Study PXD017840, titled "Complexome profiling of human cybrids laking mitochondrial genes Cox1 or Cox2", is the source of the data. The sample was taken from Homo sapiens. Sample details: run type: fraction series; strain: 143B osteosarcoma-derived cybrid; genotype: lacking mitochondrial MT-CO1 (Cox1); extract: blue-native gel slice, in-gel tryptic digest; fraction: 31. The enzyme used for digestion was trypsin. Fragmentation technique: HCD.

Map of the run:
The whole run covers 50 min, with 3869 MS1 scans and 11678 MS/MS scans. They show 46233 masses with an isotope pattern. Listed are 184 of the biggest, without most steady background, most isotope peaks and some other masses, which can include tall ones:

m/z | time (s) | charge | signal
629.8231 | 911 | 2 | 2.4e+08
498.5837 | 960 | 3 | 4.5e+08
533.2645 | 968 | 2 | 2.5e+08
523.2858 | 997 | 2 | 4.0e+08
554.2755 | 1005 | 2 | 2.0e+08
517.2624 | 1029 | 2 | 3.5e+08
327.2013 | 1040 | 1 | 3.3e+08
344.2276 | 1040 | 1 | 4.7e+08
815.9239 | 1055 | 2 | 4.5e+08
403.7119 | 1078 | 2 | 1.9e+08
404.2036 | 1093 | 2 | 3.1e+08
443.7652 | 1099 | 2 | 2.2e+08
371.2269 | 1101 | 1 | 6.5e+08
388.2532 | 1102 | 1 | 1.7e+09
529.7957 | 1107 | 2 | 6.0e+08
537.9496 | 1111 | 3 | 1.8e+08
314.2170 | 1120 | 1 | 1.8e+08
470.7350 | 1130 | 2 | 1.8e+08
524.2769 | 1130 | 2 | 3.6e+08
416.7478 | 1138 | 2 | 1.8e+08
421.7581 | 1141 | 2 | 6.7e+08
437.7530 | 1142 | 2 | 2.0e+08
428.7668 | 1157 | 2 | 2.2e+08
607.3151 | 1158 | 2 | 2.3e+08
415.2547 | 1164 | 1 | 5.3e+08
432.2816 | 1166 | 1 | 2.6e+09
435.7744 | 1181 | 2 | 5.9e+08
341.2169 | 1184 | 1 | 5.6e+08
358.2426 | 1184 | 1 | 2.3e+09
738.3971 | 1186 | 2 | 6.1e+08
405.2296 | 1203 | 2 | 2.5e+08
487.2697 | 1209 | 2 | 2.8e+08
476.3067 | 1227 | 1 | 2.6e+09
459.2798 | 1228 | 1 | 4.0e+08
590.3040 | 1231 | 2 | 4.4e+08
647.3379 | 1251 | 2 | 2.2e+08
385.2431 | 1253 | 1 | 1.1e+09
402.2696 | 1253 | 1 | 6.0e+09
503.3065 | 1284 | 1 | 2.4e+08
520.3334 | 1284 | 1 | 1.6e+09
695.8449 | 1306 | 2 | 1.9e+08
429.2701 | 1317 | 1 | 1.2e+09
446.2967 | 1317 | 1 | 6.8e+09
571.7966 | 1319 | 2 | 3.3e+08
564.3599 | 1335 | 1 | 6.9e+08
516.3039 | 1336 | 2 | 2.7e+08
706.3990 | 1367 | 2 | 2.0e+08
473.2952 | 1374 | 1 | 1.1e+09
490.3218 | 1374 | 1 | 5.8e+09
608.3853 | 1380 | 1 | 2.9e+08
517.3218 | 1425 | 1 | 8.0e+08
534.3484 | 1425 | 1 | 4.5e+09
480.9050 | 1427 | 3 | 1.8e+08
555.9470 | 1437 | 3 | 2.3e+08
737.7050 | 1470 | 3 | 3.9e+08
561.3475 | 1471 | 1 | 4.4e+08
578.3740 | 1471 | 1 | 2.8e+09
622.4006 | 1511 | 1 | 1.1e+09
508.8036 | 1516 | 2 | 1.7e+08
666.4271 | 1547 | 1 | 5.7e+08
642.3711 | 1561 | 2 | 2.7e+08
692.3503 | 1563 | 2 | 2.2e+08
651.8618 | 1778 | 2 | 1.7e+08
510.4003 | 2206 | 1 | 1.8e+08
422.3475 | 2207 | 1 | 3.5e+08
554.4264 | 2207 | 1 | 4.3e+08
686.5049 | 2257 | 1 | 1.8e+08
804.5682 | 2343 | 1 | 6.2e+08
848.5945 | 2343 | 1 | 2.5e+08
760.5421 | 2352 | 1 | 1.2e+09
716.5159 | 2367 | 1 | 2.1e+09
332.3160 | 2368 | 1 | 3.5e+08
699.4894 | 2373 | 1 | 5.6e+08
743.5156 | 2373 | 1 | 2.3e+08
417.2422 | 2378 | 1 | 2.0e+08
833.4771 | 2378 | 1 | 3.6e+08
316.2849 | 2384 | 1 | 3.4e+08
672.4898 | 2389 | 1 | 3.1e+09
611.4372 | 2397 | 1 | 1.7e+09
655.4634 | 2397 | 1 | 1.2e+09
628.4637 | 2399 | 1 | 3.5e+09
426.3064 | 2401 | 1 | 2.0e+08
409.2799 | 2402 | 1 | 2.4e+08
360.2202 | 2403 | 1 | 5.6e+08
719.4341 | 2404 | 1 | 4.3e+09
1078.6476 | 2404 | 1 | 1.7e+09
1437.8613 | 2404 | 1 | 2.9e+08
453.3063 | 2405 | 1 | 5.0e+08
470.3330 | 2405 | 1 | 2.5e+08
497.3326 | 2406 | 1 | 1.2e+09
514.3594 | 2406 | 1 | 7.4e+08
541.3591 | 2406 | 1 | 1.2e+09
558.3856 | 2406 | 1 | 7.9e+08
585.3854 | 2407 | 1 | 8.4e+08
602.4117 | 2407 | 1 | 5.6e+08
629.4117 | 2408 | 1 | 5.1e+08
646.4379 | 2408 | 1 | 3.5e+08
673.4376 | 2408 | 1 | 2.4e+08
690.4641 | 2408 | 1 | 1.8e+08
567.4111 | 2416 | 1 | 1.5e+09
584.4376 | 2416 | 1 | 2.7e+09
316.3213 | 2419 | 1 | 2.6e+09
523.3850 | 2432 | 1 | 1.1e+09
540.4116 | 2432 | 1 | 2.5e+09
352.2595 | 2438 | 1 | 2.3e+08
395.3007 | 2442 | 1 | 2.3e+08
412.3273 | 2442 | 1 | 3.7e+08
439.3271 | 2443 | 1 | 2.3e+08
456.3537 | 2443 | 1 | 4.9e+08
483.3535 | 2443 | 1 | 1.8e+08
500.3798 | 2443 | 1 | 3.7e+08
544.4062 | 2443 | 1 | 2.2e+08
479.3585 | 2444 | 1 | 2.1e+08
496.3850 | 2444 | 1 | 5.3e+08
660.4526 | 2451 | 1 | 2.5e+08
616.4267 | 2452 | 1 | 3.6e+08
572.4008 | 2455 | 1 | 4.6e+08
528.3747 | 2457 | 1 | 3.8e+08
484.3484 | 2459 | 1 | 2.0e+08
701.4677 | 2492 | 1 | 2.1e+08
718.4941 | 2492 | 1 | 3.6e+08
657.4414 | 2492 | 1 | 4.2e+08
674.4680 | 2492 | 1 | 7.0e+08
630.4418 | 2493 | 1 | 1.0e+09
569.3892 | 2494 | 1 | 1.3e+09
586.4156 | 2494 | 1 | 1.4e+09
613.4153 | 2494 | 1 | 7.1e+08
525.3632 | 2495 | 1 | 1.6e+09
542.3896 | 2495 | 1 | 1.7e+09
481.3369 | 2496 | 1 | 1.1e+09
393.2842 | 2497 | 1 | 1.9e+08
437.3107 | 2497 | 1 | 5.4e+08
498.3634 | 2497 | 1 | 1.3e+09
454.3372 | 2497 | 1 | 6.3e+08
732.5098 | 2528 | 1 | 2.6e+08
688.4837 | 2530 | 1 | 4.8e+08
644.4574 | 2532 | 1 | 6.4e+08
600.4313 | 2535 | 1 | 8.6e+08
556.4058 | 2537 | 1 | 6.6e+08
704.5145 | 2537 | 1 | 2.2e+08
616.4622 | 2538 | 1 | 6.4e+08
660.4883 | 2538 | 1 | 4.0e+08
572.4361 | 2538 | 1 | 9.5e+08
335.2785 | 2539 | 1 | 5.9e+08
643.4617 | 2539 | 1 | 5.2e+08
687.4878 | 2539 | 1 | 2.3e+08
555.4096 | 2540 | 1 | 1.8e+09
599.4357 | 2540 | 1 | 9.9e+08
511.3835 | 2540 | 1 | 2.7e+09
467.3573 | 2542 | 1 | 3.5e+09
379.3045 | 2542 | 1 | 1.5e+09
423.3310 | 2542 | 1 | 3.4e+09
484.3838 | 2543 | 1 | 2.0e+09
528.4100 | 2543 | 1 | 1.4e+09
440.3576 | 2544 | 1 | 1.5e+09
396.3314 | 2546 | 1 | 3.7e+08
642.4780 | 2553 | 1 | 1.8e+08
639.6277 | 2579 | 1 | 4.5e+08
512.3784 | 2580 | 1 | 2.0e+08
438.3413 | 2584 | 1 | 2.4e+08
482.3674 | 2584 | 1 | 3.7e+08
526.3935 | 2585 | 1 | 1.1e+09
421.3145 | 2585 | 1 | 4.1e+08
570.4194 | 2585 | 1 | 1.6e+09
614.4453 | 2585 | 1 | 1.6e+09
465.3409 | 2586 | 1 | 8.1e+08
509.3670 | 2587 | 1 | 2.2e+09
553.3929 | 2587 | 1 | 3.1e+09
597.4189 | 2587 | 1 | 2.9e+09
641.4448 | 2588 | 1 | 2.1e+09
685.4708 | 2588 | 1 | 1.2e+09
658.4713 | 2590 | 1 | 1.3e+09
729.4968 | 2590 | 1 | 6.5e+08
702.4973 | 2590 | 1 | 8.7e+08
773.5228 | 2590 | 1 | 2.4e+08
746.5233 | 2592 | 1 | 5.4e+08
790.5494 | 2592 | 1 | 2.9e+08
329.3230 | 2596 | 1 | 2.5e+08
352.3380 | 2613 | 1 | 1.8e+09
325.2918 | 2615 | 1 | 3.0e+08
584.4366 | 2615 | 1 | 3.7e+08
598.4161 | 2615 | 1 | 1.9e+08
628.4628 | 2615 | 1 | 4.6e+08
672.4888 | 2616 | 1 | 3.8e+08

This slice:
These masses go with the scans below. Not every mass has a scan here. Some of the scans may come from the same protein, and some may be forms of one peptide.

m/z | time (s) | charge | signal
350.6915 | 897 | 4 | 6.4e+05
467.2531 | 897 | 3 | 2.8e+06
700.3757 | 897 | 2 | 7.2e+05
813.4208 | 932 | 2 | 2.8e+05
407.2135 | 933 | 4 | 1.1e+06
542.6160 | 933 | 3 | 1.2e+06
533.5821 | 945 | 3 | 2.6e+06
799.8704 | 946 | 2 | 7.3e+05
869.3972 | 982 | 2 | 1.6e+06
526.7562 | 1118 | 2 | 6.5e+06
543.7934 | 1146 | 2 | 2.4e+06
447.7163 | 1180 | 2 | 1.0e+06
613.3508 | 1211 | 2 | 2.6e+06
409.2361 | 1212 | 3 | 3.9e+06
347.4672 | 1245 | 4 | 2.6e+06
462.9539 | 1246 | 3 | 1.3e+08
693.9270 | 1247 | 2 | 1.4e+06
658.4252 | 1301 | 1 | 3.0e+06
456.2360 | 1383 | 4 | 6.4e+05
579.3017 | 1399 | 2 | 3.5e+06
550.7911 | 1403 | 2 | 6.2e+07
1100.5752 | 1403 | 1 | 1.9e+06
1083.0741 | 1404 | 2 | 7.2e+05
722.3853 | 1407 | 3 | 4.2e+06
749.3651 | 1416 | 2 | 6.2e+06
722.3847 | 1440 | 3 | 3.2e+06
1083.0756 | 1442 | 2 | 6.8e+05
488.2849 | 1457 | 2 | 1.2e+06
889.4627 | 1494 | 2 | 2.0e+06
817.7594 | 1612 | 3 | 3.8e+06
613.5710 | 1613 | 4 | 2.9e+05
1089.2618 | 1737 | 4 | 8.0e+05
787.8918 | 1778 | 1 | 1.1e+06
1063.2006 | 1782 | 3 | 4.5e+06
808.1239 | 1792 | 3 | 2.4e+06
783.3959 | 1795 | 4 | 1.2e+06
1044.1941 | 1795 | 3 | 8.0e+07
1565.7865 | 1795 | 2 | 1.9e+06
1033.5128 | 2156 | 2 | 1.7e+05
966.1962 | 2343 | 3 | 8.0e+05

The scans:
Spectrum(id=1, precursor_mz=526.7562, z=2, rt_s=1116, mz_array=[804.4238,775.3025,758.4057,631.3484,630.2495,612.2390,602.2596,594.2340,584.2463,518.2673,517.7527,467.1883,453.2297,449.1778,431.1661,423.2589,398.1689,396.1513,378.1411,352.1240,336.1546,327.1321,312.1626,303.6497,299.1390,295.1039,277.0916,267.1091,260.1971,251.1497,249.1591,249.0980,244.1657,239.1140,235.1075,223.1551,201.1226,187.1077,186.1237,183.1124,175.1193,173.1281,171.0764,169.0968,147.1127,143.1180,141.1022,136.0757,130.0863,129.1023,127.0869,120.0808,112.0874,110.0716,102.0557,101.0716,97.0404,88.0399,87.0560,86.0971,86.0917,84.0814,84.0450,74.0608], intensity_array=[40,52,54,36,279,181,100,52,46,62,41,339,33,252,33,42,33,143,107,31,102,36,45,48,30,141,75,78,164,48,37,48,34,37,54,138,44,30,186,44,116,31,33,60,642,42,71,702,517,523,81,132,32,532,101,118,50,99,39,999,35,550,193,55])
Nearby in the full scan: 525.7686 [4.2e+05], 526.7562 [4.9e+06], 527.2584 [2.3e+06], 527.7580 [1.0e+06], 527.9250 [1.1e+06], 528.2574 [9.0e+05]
Identified fragments: y1+ (147.1127); y2+ (260.1971); y3+ (423.2589); y6+ (758.4057); b2+ (295.1039); b3+ (396.1513); b4+ (467.1883); b5+ (630.2495); y1-H2O+ (129.1023); y1-NH3+ (130.0863); b2-H2O+ (277.0916); b3-H2O+ (378.1411); b4-H2O+ (449.1778); b5-H2O+ (612.2390); b6-H2O+ (775.3025); a2+ (267.1091); a5+ (602.2596); parent-H2O++ (517.7527); int(AY) (235.1075); int(HT) (239.1140); int(YY-CO) (299.1390); int(YY) (327.1321); int(TAY) (336.1546); int(AYY) (398.1689); immonium T (74.0608); immonium E-H2O (84.0450); immonium K-NH3 (84.0814); immonium L/I (86.0971); immonium E (102.0557); immonium H (110.0716); immonium Y (136.0757)
Ranked matches:
* [Formyl]-EHTAYYIK | more likely than not

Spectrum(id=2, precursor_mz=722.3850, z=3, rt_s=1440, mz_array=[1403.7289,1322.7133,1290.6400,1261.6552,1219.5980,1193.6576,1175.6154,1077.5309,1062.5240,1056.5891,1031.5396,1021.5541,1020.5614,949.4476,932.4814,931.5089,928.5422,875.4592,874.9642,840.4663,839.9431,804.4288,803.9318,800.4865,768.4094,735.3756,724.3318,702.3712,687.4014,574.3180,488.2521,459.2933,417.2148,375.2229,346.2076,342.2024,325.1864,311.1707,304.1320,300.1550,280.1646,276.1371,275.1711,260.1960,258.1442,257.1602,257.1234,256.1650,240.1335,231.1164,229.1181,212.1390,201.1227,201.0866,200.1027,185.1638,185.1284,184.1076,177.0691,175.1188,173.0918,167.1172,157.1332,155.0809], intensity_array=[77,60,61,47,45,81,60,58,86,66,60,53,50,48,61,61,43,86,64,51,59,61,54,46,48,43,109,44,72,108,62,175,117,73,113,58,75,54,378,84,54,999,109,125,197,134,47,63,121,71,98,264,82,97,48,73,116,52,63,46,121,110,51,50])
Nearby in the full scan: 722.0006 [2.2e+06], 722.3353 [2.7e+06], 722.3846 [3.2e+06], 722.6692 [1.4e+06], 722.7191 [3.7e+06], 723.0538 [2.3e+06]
Identified fragments: y2+ (275.1711); y3+ (346.2076); y4+ (459.2933); y5+ (574.3180); y6+ (687.4014); y7+ (800.4865); y8+ (928.5422); y10+ (1193.6576); y11+ (1322.7133); y14++ (768.4094); y15++ (803.9318); y17++ (874.9642); y18++ (931.5089); b2+ (304.1320); b3+ (417.2148); b4+ (488.2521); y2-H2O+ (257.1602); y2-NH3+ (258.1442); b2-CH4SO+ (240.1335); b12-H2O+ (1219.5980); a1+ (177.0691); a2+ (276.1371); int(LA-CO) (157.1332); int(LA) (185.1284); int(AQ) (200.1027); int(VE-CO) (201.1227); int(VE) (229.1181); int(LAA) (256.1650); int(QQ) (257.1234); int(DLA) (300.1550); int(LLD) (342.2024); y15++ iso1 (804.4288); y17++ iso1 (875.4592)
Ranked matches:
* [Carbamidomethyl]-M[Oxidation]VLAAAGGVEHQQLLDLAQK | more likely than not

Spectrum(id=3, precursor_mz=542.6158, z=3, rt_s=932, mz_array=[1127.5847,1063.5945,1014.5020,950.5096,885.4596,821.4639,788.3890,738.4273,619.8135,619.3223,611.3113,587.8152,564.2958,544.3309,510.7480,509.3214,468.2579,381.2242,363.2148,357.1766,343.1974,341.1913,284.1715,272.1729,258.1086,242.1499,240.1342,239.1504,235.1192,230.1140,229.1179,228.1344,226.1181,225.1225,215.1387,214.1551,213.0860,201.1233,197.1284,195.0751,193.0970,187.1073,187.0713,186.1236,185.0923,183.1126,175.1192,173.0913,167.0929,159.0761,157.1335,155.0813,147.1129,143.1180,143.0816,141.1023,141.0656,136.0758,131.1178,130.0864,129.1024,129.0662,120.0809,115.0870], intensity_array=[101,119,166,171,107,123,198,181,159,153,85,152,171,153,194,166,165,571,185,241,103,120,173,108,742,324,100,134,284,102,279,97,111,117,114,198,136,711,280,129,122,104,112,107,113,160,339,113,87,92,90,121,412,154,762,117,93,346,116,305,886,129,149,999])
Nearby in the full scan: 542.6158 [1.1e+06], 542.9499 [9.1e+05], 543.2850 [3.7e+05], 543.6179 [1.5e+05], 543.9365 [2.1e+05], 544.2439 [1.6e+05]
Identified fragments: y1+ (147.1129); y2+ (284.1715); y3+ (381.2242); y4+ (509.3214); y6+ (738.4273); y7+ (885.4596); y8+ (1014.5020); y9+ (1127.5847); y9++ (564.2958); b2+ (143.0816); b3+ (258.1086); y1-H2O+ (129.1024); y1-NH3+ (130.0864); y3-H2O+ (363.2148); y7-CH4SO+ (821.4639); y8-CH4SO+ (950.5096); y9-CH4SO+ (1063.5945); y10-H2O++ (619.3223); y10-NH3++ (619.8135); a2+ (115.0870); a3+ (230.1140); int(DLQ) (357.1766)
Ranked matches:
* AADLQLEM[Oxidation]TQKPHK | almost certain

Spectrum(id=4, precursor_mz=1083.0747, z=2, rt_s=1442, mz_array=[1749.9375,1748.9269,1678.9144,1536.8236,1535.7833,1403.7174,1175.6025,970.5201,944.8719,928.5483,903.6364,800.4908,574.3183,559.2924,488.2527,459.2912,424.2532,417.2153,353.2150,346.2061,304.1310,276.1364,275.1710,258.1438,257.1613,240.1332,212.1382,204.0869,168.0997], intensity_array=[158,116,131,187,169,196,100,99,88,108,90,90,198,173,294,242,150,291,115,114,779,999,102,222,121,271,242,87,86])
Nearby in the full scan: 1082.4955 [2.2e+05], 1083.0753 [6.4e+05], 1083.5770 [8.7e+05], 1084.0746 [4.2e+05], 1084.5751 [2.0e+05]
Identified fragments: y2+ (275.1710); y3+ (346.2061); y4+ (459.2912); y5+ (574.3183); y7+ (800.4908); y8+ (928.5483); y17+ (1748.9269); b2+ (304.1310); b3+ (417.2153); b4+ (488.2527); b5+ (559.2924); y2-H2O+ (257.1613); y2-NH3+ (258.1438); b2-CH4SO+ (240.1332); b3-CH4SO+ (353.2150); b4-CH4SO+ (424.2532); a2+ (276.1364); y17+ iso1 (1749.9375)
Ranked matches:
* [Carbamidomethyl]-M[Oxidation]VLAAAGGVEHQQLLDLAQK | more likely than not

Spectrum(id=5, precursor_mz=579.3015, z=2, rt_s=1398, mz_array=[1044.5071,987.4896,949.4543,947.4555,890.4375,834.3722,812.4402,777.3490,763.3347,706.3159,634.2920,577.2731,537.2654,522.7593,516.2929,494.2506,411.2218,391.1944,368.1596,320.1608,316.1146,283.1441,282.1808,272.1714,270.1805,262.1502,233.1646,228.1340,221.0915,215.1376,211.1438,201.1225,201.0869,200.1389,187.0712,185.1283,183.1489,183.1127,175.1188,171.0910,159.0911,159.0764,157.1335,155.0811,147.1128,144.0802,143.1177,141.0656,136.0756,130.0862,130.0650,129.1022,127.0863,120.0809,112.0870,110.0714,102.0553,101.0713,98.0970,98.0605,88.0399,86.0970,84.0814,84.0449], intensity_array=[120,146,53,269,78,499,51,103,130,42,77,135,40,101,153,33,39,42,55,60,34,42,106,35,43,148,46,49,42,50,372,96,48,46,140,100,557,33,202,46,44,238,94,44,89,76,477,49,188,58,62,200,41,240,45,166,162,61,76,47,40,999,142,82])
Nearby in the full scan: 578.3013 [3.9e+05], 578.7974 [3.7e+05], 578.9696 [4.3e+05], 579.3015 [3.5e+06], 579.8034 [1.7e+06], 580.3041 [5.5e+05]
Identified fragments: y1+ (175.1188); y2+ (262.1502); y3+ (391.1944); y4+ (577.2731); y5+ (763.3347); y6+ (834.3722); y7+ (947.4555); y8+ (1044.5071); y8++ (522.7593); b2+ (211.1438); a2+ (183.1489); int(LA-CO) (157.1335); int(LA) (185.1283); int(PLA) (282.1808); immonium E-H2O (84.0449); immonium L/I (86.0970); immonium E (102.0553); immonium R-NH3 (112.0870); immonium W (159.0911)
Ranked matches:
* IPLAE[Carbamidomethyl]WESR | more likely than not

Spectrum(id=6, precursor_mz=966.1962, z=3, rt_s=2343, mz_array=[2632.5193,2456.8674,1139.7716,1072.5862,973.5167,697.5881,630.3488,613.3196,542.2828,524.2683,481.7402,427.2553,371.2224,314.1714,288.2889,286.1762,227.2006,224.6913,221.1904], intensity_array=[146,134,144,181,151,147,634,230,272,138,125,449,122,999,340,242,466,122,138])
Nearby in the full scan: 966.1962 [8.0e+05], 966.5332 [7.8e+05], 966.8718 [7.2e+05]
Identified fragments: y5+ (630.3488); y8+ (973.5167); y9+ (1072.5862); b3+ (314.1714); b4+ (427.2553); b5+ (542.2828); b6+ (613.3196); b5-H2O+ (524.2683); a3+ (286.1762)
Ranked matches:
* [Formyl]-TALLDAAGVASLLTTAEVVVTEIPKEEK | about even

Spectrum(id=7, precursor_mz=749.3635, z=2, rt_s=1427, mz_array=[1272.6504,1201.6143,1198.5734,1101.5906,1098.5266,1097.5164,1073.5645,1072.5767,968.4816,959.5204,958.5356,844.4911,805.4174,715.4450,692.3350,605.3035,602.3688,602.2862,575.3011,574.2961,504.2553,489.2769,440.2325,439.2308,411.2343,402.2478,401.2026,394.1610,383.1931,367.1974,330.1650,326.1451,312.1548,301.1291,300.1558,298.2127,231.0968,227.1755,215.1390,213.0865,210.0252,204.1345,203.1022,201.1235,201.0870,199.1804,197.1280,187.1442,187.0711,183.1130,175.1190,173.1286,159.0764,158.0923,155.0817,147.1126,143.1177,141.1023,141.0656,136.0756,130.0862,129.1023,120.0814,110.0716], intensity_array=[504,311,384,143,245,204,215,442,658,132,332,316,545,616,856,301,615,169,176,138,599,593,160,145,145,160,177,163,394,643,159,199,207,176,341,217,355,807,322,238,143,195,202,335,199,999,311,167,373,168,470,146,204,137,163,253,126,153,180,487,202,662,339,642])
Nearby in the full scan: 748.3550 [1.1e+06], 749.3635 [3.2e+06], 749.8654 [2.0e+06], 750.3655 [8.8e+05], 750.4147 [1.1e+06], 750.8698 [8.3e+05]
Identified fragments: y1+ (147.1126); y3+ (504.2553); y4+ (605.3035); y5+ (692.3350); y6+ (805.4174); y7+ (968.4816); y8+ (1097.5164); y9+ (1198.5734); b2+ (187.0711); b3+ (300.1558); b4+ (401.2026); y1-H2O+ (129.1023); y1-NH3+ (130.0862); b4-H2O+ (383.1931); a2+ (159.0764); int(DLT-H2O) (312.1548); int(DLT) (330.1650); int(TEY) (394.1610); immonium H (110.0716); immonium Y (136.0756); y8+ iso1 (1098.5266)
Ranked matches:
* ADLTEYLSTH[Carbamidomethyl]YK | less likely

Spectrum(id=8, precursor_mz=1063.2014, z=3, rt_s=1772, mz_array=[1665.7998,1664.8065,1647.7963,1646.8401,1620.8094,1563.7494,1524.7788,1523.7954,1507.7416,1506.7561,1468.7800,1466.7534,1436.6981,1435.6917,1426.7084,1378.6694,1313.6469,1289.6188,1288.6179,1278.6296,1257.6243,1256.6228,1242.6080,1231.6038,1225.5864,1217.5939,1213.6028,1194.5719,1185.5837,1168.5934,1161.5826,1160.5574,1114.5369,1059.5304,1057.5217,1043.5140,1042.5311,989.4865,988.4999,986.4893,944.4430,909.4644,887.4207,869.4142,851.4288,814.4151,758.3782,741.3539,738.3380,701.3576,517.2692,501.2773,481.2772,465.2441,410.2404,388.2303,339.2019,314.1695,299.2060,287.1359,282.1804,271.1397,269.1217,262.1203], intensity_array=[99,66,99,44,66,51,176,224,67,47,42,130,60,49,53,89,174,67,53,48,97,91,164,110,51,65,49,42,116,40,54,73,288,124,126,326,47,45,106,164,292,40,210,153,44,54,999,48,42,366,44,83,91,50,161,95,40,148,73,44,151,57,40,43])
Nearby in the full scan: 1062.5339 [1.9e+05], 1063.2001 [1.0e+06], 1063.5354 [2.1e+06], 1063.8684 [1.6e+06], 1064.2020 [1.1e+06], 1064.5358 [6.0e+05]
Identified fragments: y3+ (388.2303); y4+ (517.2692); y6+ (701.3576); y7+ (758.3782); y8+ (944.4430); y9+ (1043.5140); y10+ (1114.5369); y11+ (1242.6080); y12+ (1313.6469); y13+ (1426.7084); y14+ (1523.7954); b3+ (314.1695); b6+ (738.3380); b7+ (851.4288); b8+ (988.4999); b9+ (1059.5304); b10+ (1160.5574); b11+ (1231.6038); b12+ (1378.6694); b13+ (1506.7561); b14+ (1563.7494); b15+ (1664.8065); y7-NH3+ (741.3539); y11-NH3+ (1225.5864); b11-H2O+ (1213.6028); b15-NH3+ (1647.7963); parent-NH3+++ (1057.5217); int(FN) (262.1203); int(QGT-H2O) (269.1217); int(AQA) (271.1397); int(PLA) (282.1804); int(QGT) (287.1359); int(PLAQ) (410.2404); int(PLAQA) (481.2772); b15+ iso1 (1665.7998)
Ranked matches:
* DVVFNYLHATAFQGTPLAQAVE[Carbamidomethyl]GPSENVR | about even

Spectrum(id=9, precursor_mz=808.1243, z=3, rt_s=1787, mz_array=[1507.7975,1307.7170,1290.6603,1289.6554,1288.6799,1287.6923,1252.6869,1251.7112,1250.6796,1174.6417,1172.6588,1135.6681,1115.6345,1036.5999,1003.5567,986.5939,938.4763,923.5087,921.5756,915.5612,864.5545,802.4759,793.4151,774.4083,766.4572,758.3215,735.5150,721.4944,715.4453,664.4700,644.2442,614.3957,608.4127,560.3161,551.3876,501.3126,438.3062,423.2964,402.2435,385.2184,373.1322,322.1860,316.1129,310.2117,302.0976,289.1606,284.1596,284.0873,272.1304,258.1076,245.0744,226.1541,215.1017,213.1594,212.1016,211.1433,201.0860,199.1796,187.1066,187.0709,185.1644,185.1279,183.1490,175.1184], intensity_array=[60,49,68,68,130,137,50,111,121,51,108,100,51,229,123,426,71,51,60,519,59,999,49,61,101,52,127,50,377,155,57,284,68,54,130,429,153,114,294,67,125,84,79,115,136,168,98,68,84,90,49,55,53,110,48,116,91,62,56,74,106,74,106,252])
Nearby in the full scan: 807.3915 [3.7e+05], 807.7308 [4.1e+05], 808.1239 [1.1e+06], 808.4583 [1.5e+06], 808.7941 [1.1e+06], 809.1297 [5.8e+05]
Identified fragments: y1+ (175.1184); y2+ (289.1606); y3+ (402.2435); y4+ (501.3126); y5+ (614.3957); y6+ (715.4453); y7+ (802.4759); y8+ (915.5612); y9+ (986.5939); y10+ (1115.6345); y11+ (1172.6588); y12+ (1287.6923); b2+ (226.1541); b4+ (438.3062); b5+ (551.3876); b6+ (664.4700); b7+ (735.5150); b8+ (864.5545); b9+ (1036.5999); b10+ (1135.6681); b12+ (1307.7170); b14+ (1507.7975); y2-NH3+ (272.1304); y3-NH3+ (385.2184); b4-NH3++ (211.1433); int(IA) (185.1279); int(LV-CO) (185.1644); int(GE) (187.0709); int(VD-CO) (187.1066); int(AE) (201.0860); int(LV) (213.1594); int(VD) (215.1017); int(GEA) (258.1076); int(ED[Carbamidomethyl]-H2O) (284.0873); int(ED[Carbamidomethyl]) (302.0976); int(PLV) (310.2117); int(AED[Carbamidomethyl]) (373.1322); int(PLVI) (423.2964)
Ranked matches:
* KPLVIIAED[Carbamidomethyl]VDGEALSTLVLNR | about even
* KPLVIIAE[Carbamidomethyl]DVDGEALSTLVLNR | less likely

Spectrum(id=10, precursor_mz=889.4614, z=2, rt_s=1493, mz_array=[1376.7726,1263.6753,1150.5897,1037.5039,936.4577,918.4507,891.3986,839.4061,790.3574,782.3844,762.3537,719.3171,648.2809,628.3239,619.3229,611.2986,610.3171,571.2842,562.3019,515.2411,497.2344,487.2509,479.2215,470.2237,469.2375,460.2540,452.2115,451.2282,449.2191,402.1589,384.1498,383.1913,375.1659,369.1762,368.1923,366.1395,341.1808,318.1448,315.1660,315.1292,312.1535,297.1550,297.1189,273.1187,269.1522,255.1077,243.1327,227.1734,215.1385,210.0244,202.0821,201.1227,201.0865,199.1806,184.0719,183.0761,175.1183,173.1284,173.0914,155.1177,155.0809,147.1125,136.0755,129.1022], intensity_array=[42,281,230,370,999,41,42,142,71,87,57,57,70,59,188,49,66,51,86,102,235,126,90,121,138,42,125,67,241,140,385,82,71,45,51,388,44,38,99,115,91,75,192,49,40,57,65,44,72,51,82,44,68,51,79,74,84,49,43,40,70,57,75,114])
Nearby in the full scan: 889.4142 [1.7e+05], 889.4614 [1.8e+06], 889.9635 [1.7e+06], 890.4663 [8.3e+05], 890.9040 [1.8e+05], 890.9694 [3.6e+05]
Identified fragments: y1+ (147.1125); y4+ (449.2191); y5+ (562.3019); y6+ (619.3229); y7+ (782.3844); y8+ (839.4061); y9+ (936.4577); y10+ (1037.5039); y11+ (1150.5897); y12+ (1263.6753); b2+ (201.0865); b3+ (315.1292); b4+ (402.1589); b5+ (515.2411); b6+ (628.3239); y1-H2O+ (129.1022); y2-NH3+ (201.1227); b2-H2O+ (183.0761); b3-H2O+ (297.1189); b4-H2O+ (384.1498); b5-H2O+ (497.2344); b6-H2O+ (610.3171); b6-NH3+ (611.2986); a2+ (173.0914); a5+ (487.2509); int(PG) (155.0809); int(NS-H2O) (184.0719); int(II-CO) (199.1806); int(NS) (202.0821); int(IT) (215.1385); int(II) (227.1734); int(ANS-H2O) (255.1077); int(ANS) (273.1187); int(NSI-H2O) (297.1550); int(NSI) (315.1660); int(PGY) (318.1448); int(PGYG) (375.1659); int(PGYGLC[Carbamidomethyl]) (648.2809); immonium Y (136.0755)
Ranked matches:
* EANSIIITPGYGLC[Carbamidomethyl]AAK | almost certain

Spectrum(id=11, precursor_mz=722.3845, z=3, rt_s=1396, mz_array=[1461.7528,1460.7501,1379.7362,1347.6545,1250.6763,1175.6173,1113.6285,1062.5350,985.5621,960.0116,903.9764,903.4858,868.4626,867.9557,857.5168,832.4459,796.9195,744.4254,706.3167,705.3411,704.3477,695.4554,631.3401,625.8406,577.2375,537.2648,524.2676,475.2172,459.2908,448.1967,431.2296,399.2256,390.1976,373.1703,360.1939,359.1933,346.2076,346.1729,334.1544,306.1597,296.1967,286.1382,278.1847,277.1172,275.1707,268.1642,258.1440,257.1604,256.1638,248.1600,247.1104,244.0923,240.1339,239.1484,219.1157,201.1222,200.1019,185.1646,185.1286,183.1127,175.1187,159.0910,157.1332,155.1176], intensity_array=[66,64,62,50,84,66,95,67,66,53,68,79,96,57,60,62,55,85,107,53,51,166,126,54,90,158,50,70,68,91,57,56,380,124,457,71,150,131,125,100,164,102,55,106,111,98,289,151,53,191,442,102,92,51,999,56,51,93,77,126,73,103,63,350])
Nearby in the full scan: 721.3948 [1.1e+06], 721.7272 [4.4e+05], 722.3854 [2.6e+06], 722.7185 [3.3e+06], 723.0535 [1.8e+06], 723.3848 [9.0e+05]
Identified fragments: y2+ (275.1707); y3+ (346.2076); y4+ (459.2908); y5+ (631.3401); y6+ (744.4254); y7+ (857.5168); y8+ (985.5621); y9+ (1113.6285); y10+ (1250.6763); y10++ (625.8406); y11+ (1379.7362); y14++ (796.9195); y15++ (832.4459); y16++ (867.9557); y17++ (903.4858); y18++ (960.0116); b2+ (247.1104); b3+ (360.1939); b4+ (431.2296); y2-H2O+ (257.1604); y2-NH3+ (258.1440); y12-NH3+ (1461.7528); b2-CH4SO+ (183.1127); b3-CH4SO+ (296.1967); a2+ (219.1157); int(LA-CO) (157.1332); int(LA) (185.1286); int(AQ) (200.1019); int(LAA) (256.1638); int(LD[Carbamidomethyl]) (286.1382); int(LLD[Carbamidomethyl]) (399.2256); y16++ iso1 (868.4626)
Ranked matches:
* M[Oxidation]VLAAAGGVEHQQLLD[Carbamidomethyl]LAQK | highly likely

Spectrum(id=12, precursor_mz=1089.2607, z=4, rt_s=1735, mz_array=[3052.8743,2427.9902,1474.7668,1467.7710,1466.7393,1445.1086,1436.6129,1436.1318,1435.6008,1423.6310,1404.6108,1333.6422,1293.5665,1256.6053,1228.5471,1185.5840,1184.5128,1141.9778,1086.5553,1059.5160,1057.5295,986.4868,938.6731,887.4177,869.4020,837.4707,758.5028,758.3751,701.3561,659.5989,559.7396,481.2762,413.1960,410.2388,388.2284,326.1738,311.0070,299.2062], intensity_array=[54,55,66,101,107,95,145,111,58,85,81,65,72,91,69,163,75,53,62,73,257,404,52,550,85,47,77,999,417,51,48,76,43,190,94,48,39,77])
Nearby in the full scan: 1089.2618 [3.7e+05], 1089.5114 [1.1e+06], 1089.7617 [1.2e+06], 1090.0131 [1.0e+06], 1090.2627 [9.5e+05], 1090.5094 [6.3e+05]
Identified fragments: y3+ (388.2284); y6+ (701.3561); y7+ (758.3751); y8+ (887.4177); y9+ (986.4868); y10+ (1057.5295); y11+ (1185.5840); y12+ (1256.6053); y14+ (1466.7393); b19++ (1141.9778); y8-H2O+ (869.4020); b25-H2O++ (1435.6008); b25-NH3++ (1436.1318); int(PLAQ) (410.2388); int(PLAQA) (481.2762)
Ranked matches:
* EM[Oxidation]QENDASM[Oxidation]RDVVFNYLHATAFQGTPLAQAVEGPSENVR | highly likely

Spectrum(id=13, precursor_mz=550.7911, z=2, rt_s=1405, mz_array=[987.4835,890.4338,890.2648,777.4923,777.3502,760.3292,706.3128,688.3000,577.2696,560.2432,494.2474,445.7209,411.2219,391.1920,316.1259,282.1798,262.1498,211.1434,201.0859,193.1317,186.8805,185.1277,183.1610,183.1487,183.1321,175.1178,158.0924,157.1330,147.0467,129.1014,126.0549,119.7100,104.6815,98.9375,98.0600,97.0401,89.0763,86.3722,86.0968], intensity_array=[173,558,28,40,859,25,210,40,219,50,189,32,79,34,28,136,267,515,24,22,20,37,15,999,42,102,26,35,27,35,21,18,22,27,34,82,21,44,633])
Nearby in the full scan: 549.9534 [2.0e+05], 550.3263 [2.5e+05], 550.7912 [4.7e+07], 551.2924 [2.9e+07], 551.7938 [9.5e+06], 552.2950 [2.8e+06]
Identified fragments: y1+ (175.1178); y2+ (262.1498); y3+ (391.1920); y4+ (577.2696); y5+ (706.3128); y6+ (777.3502); y7+ (890.4338); y7++ (445.7209); y8+ (987.4835); y8++ (494.2474); b2+ (211.1434); y1-NH3+ (158.0924); y4-NH3+ (560.2432); y5-H2O+ (688.3000); y6-NH3+ (760.3292); b2-H2O+ (193.1317); a2+ (183.1487); int(LA-CO) (157.1330); int(LA) (185.1277); int(AE) (201.0859); int(PLA) (282.1798); int(EW) (316.1259); int(PLAE) (411.2219); immonium L/I (86.0968)
Ranked matches:
* IPLAEWESR | almost certain

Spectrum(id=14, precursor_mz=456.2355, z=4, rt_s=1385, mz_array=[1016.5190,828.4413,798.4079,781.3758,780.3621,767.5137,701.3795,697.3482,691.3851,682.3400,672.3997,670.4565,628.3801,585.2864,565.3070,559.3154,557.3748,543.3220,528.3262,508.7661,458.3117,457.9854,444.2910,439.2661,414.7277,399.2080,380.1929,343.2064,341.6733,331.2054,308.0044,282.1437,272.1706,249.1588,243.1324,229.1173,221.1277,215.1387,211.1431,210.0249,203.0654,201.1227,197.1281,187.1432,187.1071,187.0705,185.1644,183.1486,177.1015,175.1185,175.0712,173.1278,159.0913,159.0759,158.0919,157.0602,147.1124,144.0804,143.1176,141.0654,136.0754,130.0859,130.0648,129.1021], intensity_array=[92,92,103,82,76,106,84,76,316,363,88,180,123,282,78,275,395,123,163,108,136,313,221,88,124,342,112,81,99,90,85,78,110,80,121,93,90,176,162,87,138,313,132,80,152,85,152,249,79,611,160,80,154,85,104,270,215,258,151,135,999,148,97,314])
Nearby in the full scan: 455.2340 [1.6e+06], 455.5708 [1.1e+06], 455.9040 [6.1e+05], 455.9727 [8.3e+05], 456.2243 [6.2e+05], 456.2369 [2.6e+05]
Identified fragments: y1+ (175.1185); y2+ (272.1706); y3+ (343.2064); y4+ (528.3262); y5+ (691.3851); y6+ (828.4413); y6++ (414.7277); y8+ (1016.5190); y8++ (508.7661); y9++ (565.3070); b2+ (187.0705); y1-NH3+ (158.0919); b3-H2O+ (282.1437); a2+ (159.0759); immonium Y (136.0754)
Ranked matches:
* ADLTEYLSTHYK[Carbamidomethyl]APR | highly likely

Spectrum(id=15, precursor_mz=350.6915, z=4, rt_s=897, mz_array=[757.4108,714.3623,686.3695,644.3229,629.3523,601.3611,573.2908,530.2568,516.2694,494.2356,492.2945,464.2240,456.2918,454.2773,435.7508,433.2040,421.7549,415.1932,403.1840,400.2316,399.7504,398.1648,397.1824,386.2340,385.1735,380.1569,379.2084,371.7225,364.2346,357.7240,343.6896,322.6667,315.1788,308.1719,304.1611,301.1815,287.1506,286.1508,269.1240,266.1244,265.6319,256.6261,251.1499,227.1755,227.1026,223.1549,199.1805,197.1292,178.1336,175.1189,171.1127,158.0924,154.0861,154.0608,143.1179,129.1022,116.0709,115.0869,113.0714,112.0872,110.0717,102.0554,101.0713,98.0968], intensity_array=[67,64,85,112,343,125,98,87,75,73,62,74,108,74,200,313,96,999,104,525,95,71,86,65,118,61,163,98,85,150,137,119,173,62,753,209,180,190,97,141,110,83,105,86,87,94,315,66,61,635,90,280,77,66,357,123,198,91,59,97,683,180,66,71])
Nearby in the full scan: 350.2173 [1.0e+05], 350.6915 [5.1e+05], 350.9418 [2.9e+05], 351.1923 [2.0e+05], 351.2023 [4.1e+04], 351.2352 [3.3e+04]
Identified fragments: y1+ (175.1189); y2+ (304.1611); y3+ (433.2040); y4+ (530.2568); y4++ (265.6319); b2+ (227.1755); b3+ (364.2346); b4+ (492.2945); b5+ (629.3523); b5++ (315.1788); b6++ (371.7225); b7++ (400.2316); b8++ (435.7508); y1-NH3+ (158.0924); y2-H2O+ (286.1508); y3-H2O+ (415.1932); y4-H2O++ (256.6261); a2+ (199.1805); a5+ (601.3611); int(LG-CO) (143.1179); int(LG) (171.1127); int(LH-CO) (223.1549); int(PE) (227.1026); int(LH) (251.1499); int(HQ) (266.1244); int(HLG) (308.1719); int(LHQ) (379.2084); int(HQH) (403.1840); int(LHQH) (516.2694); immonium Q (101.0713); immonium E (102.0554); immonium H (110.0717); immonium R-NH3 (112.0872)
Ranked matches:
* ILHQHLGAPEER | almost certain

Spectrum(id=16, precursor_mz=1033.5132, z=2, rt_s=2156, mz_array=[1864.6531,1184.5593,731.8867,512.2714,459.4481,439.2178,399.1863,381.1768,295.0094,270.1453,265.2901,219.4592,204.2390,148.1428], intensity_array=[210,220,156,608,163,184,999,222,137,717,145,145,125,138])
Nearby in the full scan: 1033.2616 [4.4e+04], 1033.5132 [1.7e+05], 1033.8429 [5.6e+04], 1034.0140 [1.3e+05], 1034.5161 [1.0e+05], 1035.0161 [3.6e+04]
Identified fragments: y3+ (439.2178); y10+ (1184.5593); b2+ (270.1453); b3+ (399.1863); b4+ (512.2714); b3-H2O+ (381.1768)
Ranked matches:
* [Formyl]-IQEIIEQLDVTTSEYEK | about even

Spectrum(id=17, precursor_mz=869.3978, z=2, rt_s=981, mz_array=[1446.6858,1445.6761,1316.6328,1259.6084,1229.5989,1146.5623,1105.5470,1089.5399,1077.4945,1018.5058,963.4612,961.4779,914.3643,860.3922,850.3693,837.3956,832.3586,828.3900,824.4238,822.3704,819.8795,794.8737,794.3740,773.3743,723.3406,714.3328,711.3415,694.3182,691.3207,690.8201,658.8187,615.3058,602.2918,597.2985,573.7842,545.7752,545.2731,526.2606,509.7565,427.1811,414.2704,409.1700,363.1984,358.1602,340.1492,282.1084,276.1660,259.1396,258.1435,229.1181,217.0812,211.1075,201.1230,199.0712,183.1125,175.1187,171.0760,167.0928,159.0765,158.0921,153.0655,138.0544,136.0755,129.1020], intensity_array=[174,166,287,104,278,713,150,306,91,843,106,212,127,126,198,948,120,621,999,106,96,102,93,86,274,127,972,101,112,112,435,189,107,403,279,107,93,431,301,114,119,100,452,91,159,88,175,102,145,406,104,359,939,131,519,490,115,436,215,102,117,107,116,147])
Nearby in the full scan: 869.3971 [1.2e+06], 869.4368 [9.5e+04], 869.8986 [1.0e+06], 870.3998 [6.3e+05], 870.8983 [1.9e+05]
Identified fragments: y1+ (175.1187); y2+ (276.1660); y3+ (363.1984); y4+ (526.2606); y5+ (597.2985); y6+ (711.3415); y7+ (824.4238); y8+ (1018.5058); y8++ (509.7565); y9+ (1089.5399); y9++ (545.2731); y10+ (1146.5623); y10++ (573.7842); y12++ (690.8201); b2+ (229.1181); b3+ (358.1602); b8+ (914.3643); y1-NH3+ (158.0921); y2-NH3+ (259.1396); y6-NH3+ (694.3182); y11-CH4SO+ (1229.5989); y12-CH4SO+ (1316.6328); y12-CH4SO++ (658.8187); y13-CH4SO+ (1445.6761); b2-H2O+ (211.1075); b3-H2O+ (340.1492); b4-H2O+ (427.1811); b8-CH4SO+ (850.3693); b10-CH4SO+ (1077.4945); a2+ (201.1230); parent-CH4SO++ (837.3956); parent-H2O++ (860.3922); int(ES-H2O) (199.0712); int(ES) (217.0812); immonium Y (136.0755); y9++ iso1 (545.7752); y12++ iso1 (691.3207); y13-CH4SO+ iso1 (1446.6858)
Ranked matches:
* EVESM[Oxidation]GAH[Carbamidomethyl]LNAYSTR | more likely than not

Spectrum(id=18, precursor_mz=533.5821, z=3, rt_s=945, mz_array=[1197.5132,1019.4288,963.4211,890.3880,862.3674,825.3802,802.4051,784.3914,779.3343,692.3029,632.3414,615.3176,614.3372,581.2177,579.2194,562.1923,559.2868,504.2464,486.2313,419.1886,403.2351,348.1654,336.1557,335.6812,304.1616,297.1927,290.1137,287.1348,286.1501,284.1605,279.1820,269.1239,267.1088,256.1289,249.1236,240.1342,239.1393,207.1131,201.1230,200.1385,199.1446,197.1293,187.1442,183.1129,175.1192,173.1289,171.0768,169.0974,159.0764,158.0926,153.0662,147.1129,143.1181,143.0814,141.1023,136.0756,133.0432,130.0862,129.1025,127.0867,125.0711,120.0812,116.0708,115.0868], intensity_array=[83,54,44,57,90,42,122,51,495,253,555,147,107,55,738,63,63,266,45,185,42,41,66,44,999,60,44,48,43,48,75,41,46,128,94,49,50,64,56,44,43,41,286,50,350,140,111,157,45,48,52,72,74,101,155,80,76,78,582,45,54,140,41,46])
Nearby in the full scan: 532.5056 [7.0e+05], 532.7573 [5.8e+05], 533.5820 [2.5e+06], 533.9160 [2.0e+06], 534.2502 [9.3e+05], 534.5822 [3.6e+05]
Identified fragments: y1+ (175.1192); y2+ (304.1616); y5+ (632.3414); b7+ (779.3343); y1-NH3+ (158.0926); y2-H2O+ (286.1501); y2-NH3+ (287.1348); y5-H2O+ (614.3372); y5-NH3+ (615.3176); immonium F (120.0812)
Ranked matches:
* FLEGNSMGMTNLER | highly likely

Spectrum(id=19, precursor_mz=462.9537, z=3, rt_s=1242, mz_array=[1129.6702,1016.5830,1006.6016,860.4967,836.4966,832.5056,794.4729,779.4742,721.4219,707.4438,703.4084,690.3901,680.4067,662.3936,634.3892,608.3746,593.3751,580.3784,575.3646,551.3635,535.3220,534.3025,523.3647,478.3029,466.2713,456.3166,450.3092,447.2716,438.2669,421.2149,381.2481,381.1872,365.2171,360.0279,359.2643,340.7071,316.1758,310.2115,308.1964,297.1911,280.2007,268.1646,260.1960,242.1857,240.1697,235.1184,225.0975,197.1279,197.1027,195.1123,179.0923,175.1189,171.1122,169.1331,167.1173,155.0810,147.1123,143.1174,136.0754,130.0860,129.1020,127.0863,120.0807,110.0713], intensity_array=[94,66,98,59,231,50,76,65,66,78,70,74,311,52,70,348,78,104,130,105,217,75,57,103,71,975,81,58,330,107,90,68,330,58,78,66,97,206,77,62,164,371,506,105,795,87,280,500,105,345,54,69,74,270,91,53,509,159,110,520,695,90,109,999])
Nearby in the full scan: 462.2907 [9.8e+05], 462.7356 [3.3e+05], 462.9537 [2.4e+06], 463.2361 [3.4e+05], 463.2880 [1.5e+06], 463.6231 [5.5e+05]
Identified fragments: y1+ (147.1123); y2+ (260.1960); y5+ (593.3751); y5++ (297.1911); b3+ (268.1646); b7+ (794.4729); y1-H2O+ (129.1020); y1-NH3+ (130.0860); y2-H2O+ (242.1857); a3+ (240.1697); immonium Y (136.0754)
Ranked matches:
* LPGKREIYVAIK | highly likely

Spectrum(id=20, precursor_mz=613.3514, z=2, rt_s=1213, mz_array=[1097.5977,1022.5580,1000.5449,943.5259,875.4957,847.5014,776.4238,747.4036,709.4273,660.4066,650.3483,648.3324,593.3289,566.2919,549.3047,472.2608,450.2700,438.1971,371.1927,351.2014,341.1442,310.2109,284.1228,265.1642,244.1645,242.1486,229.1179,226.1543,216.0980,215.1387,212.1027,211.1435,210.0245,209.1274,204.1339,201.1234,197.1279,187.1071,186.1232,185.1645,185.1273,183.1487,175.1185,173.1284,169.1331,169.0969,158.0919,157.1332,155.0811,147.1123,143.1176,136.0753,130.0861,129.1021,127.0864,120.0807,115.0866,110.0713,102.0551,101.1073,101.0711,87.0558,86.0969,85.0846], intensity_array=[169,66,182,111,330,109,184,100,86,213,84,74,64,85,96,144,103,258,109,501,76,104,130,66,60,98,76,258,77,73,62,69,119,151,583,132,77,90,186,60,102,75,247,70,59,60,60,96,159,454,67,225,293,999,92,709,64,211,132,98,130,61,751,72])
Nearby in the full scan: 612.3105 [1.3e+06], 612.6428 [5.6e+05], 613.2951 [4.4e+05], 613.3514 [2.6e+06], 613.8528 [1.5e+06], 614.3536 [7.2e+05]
Identified fragments: y1+ (147.1123); y2+ (204.1339); y3+ (351.2014); y4+ (450.2700); y6+ (660.4066); y9+ (943.5259); y9++ (472.2608); y10+ (1000.5449); y11+ (1097.5977); y11++ (549.3047); b2+ (226.1543); b6+ (566.2919); b8+ (776.4238); b9+ (875.4957); b10+ (1022.5580); y1-H2O+ (129.1021); y1-NH3+ (130.0861); y2-H2O+ (186.1232); y2-NH3+ (187.1071); b2-NH3+ (209.1274); b3-H2O+ (265.1642); a1+ (101.1073); a9+ (847.5014); int(PG-CO) (127.0864); int(PG) (155.0811); int(PL-CO) (183.1487); int(PL) (211.1435); int(GPG) (212.1027); int(PGE) (284.1228); int(PLV) (310.2109); int(GPGE) (341.1442); int(PGPGE) (438.1971); int(PGEPLV) (593.3289); immonium L/I (86.0969); immonium E (102.0551); immonium F (120.0807)
Ranked matches:
* KPGPGEPLVFGK | almost certain

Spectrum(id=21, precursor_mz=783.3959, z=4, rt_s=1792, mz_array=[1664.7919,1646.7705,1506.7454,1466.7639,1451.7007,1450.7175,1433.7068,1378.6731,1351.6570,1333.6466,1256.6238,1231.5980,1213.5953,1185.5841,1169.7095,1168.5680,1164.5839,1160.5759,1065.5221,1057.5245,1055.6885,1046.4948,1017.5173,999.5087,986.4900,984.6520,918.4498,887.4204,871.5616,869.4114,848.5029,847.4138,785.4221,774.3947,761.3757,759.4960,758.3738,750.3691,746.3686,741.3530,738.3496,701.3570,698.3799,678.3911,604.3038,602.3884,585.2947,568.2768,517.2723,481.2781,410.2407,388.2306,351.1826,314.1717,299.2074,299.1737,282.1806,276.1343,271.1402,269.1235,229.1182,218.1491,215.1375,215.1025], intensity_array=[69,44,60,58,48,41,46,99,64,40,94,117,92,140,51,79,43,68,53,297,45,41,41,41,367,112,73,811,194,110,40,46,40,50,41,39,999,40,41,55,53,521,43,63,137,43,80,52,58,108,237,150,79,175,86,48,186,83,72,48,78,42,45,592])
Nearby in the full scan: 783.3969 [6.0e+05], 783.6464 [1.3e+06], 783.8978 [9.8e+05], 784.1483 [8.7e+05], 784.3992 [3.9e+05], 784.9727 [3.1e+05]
Relative to scan 12, the neutral mass is about 1223.46 Da lighter. Recurring here: scan 12's y6+, y7+, y8+, y9+, y10+, y11+, y12+ and y14+.
Identified fragments: y3+ (388.2306); y4+ (517.2723); y5+ (604.3038); y6+ (701.3570); y6++ (351.1826); y7+ (758.3738); y8+ (887.4204); y9+ (986.4900); y10+ (1057.5245); y11+ (1185.5841); y12+ (1256.6238); y14+ (1466.7639); b2+ (215.1025); b3+ (314.1717); b6+ (738.3496); b10+ (1160.5759); b11+ (1231.5980); b12+ (1378.6731); b13+ (1506.7454); b15+ (1664.7919); y7-NH3+ (741.3530); y8-H2O+ (869.4114); y11-NH3+ (1168.5680); b11-H2O+ (1213.5953); int(VE) (229.1182); int(AQA) (271.1402); int(FQ) (276.1343); int(PLA) (282.1806); int(QAV) (299.1737); int(PLAQ) (410.2407); int(PLAQA) (481.2781)
Ranked matches:
* DVVFNYLHATAFQGTPLAQAVEGPSENVR | almost certain

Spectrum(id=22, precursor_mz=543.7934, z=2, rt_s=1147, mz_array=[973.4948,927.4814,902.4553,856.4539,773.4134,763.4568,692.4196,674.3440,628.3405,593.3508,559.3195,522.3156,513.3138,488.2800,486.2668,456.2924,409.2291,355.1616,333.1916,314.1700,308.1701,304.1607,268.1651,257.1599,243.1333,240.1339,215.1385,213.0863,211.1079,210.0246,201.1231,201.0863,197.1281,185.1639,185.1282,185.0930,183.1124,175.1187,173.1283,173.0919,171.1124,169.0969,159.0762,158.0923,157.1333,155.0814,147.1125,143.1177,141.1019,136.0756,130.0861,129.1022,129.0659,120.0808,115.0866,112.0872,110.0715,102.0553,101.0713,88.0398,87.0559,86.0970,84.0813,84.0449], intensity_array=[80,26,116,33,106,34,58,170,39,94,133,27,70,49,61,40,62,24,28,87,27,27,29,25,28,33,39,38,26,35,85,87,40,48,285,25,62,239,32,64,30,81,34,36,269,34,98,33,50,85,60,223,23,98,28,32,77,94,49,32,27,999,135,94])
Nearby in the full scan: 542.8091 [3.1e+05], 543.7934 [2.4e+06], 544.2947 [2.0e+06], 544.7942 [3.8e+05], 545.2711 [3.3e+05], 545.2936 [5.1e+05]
Identified fragments: y1+ (175.1187); y4+ (488.2800); y5+ (559.3195); y6+ (674.3440); y7+ (773.4134); y8+ (902.4553); y9+ (973.4948); b2+ (185.1282); b3+ (314.1700); y1-NH3+ (158.0923); y2-NH3+ (257.1599); a2+ (157.1333); int(AE-CO) (173.0919); int(AE) (201.0863); immonium E-H2O (84.0449); immonium L/I (86.0970); immonium D (88.0398); immonium E (102.0553); immonium R-NH3 (112.0872)
Ranked matches:
* IAEVDAS[Formyl]VVR | highly likely

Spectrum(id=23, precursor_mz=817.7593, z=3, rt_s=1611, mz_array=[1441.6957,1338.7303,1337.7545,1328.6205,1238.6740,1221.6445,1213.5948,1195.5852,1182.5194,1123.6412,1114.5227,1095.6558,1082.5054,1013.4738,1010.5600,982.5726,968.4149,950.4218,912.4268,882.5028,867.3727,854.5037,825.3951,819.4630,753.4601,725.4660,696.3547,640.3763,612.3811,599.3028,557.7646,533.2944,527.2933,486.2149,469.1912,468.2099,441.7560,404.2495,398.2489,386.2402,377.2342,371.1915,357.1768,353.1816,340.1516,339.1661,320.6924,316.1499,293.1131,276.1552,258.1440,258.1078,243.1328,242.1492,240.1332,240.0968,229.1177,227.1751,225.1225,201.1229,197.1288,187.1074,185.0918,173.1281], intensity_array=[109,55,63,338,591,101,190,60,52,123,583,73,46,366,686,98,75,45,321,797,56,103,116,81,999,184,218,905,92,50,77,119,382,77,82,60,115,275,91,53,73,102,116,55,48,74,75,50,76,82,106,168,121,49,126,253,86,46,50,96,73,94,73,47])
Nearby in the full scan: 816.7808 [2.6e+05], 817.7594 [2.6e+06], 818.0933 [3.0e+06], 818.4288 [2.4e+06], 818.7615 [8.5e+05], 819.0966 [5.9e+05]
Identified fragments: y2+ (276.1552); y3+ (404.2495); y4+ (533.2944); y5+ (696.3547); y6+ (825.3951); y7+ (912.4268); y8+ (1013.4738); y9+ (1114.5227); y9++ (557.7646); y10+ (1213.5948); y11+ (1328.6205); y12+ (1441.6957); b3+ (398.2489); b4+ (527.2933); b5+ (640.3763); b5++ (320.6924); b6+ (753.4601); b6++ (377.2342); b7+ (882.5028); b7++ (441.7560); b8+ (1010.5600); b9+ (1123.6412); b10+ (1238.6740); b11+ (1337.7545); y2-H2O+ (258.1440); y3-H2O+ (386.2402); y10-H2O+ (1195.5852); b10-NH3+ (1221.6445); a5+ (612.3811); a6+ (725.4660); a7+ (854.5037); a8+ (982.5726); a9+ (1095.6558); int(VT-CO) (173.1281); int(VT) (201.1229); int(EI-H2O) (225.1225); int(II) (227.1751); int(LD) (229.1177); int(QE-H2O) (240.0968); int(IQ) (242.1492); int(EI) (243.1328); int(QE) (258.1078); int(EY) (293.1131); int(DVT) (316.1499); int(IQE-H2O) (353.1816); int(QLD) (357.1768); int(IQE) (371.1915); int(EQLD) (486.2149)
Ranked matches:
* RIQEIIEQLDVTTSEYEKEK | almost certain

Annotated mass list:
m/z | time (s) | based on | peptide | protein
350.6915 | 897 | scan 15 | ILHQHLGAPEER | MYOF
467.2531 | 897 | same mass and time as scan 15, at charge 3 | ILHQHLGAPEER | MYOF
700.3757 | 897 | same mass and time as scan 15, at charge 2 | ILHQHLGAPEER | MYOF
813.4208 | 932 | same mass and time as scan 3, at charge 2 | AADLQLEM[Oxidation]TQKPHK | BCAT2
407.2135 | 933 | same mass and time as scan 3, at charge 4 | AADLQLEM[Oxidation]TQKPHK | BCAT2
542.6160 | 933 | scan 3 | AADLQLEM[Oxidation]TQKPHK | BCAT2
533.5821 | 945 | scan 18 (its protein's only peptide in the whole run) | FLEGNSMGMTNLER | PIK3AP1 (rests on one peptide)
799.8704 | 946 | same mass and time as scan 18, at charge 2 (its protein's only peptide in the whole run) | FLEGNSMGMTNLER | PIK3AP1 (rests on one peptide)
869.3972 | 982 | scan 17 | EVESM[Oxidation]GAH[Carbamidomethyl]LNAYSTR (uncertain) | UQCRC1, if the peptide is right
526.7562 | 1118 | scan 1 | [Formyl]-EHTAYYIK (uncertain) | UQCRC1, if the peptide is right
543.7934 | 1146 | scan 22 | IAEVDAS[Formyl]VVR | UQCRC1
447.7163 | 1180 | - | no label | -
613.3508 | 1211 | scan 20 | KPGPGEPLVFGK | BCAT2
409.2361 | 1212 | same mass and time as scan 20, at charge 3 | KPGPGEPLVFGK | BCAT2
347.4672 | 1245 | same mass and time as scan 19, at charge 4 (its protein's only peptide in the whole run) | LPGKREIYVAIK | EPHB1 (rests on one peptide)
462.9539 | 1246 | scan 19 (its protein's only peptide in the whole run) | LPGKREIYVAIK | EPHB1 (rests on one peptide)
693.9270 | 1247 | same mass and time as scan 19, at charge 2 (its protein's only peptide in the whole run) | LPGKREIYVAIK | EPHB1 (rests on one peptide)
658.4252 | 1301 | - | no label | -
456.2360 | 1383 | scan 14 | ADLTEYLSTHYK[Carbamidomethyl]APR | UQCRC1
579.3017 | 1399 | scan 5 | IPLAE[Carbamidomethyl]WESR (uncertain) | UQCRC1, if the peptide is right
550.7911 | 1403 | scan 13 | IPLAEWESR | UQCRC1
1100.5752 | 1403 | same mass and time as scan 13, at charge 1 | IPLAEWESR | UQCRC1
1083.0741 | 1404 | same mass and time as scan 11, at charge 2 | M[Oxidation]VLAAAGGVEHQQLLD[Carbamidomethyl]LAQK | UQCRC1
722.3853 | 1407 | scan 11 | M[Oxidation]VLAAAGGVEHQQLLD[Carbamidomethyl]LAQK | UQCRC1
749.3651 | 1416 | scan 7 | ADLTEYLSTH[Carbamidomethyl]YK (only a guess) | UQCRC1, if the peptide is right
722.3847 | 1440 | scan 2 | [Carbamidomethyl]-M[Oxidation]VLAAAGGVEHQQLLDLAQK (uncertain) | UQCRC1, if the peptide is right
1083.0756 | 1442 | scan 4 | [Carbamidomethyl]-M[Oxidation]VLAAAGGVEHQQLLDLAQK (uncertain) | UQCRC1, if the peptide is right
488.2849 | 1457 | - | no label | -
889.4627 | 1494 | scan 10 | EANSIIITPGYGLC[Carbamidomethyl]AAK | NNT
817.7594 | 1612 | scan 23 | RIQEIIEQLDVTTSEYEKEK | HSPD1
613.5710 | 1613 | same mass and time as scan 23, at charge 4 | RIQEIIEQLDVTTSEYEKEK | HSPD1
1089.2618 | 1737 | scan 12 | EM[Oxidation]QENDASM[Oxidation]RDVVFNYLHATAFQGTPLAQAVEGPSENVR | UQCRC1
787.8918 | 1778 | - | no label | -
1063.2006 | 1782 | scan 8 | DVVFNYLHATAFQGTPLAQAVE[Carbamidomethyl]GPSENVR (only a guess) | UQCRC1, if the peptide is right
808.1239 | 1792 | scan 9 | KPLVIIAED[Carbamidomethyl]VDGEALSTLVLNR (only a guess) | HSPD1, if the peptide is right
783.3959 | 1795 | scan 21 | DVVFNYLHATAFQGTPLAQAVEGPSENVR | UQCRC1
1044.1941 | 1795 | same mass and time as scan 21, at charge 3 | DVVFNYLHATAFQGTPLAQAVEGPSENVR | UQCRC1
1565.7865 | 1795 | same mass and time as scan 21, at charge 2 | DVVFNYLHATAFQGTPLAQAVEGPSENVR | UQCRC1
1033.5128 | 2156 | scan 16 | [Formyl]-IQEIIEQLDVTTSEYEK (only a guess) | HSPD1, if the peptide is right
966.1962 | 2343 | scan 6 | [Formyl]-TALLDAAGVASLLTTAEVVVTEIPKEEK (only a guess) | HSPD1, if the peptide is right

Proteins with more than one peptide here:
- Scans 3 and 20: 2 peptides of Branched-chain-amino-acid aminotransferase, mitochondrial (BCAT2, O15382). These scans cover residues 34-59 of its 392 residues.
- Scans 11, 12, 13, 14, 21 and 22: 6 peptides of Cytochrome b-c1 complex subunit 1, mitochondrial (UQCRC1, P31930). These scans cover residues 171-209, 214-248 and 424-442 of its 480 residues. Scans 1, 2, 4, 5, 7, 8 and 17 may belong here too.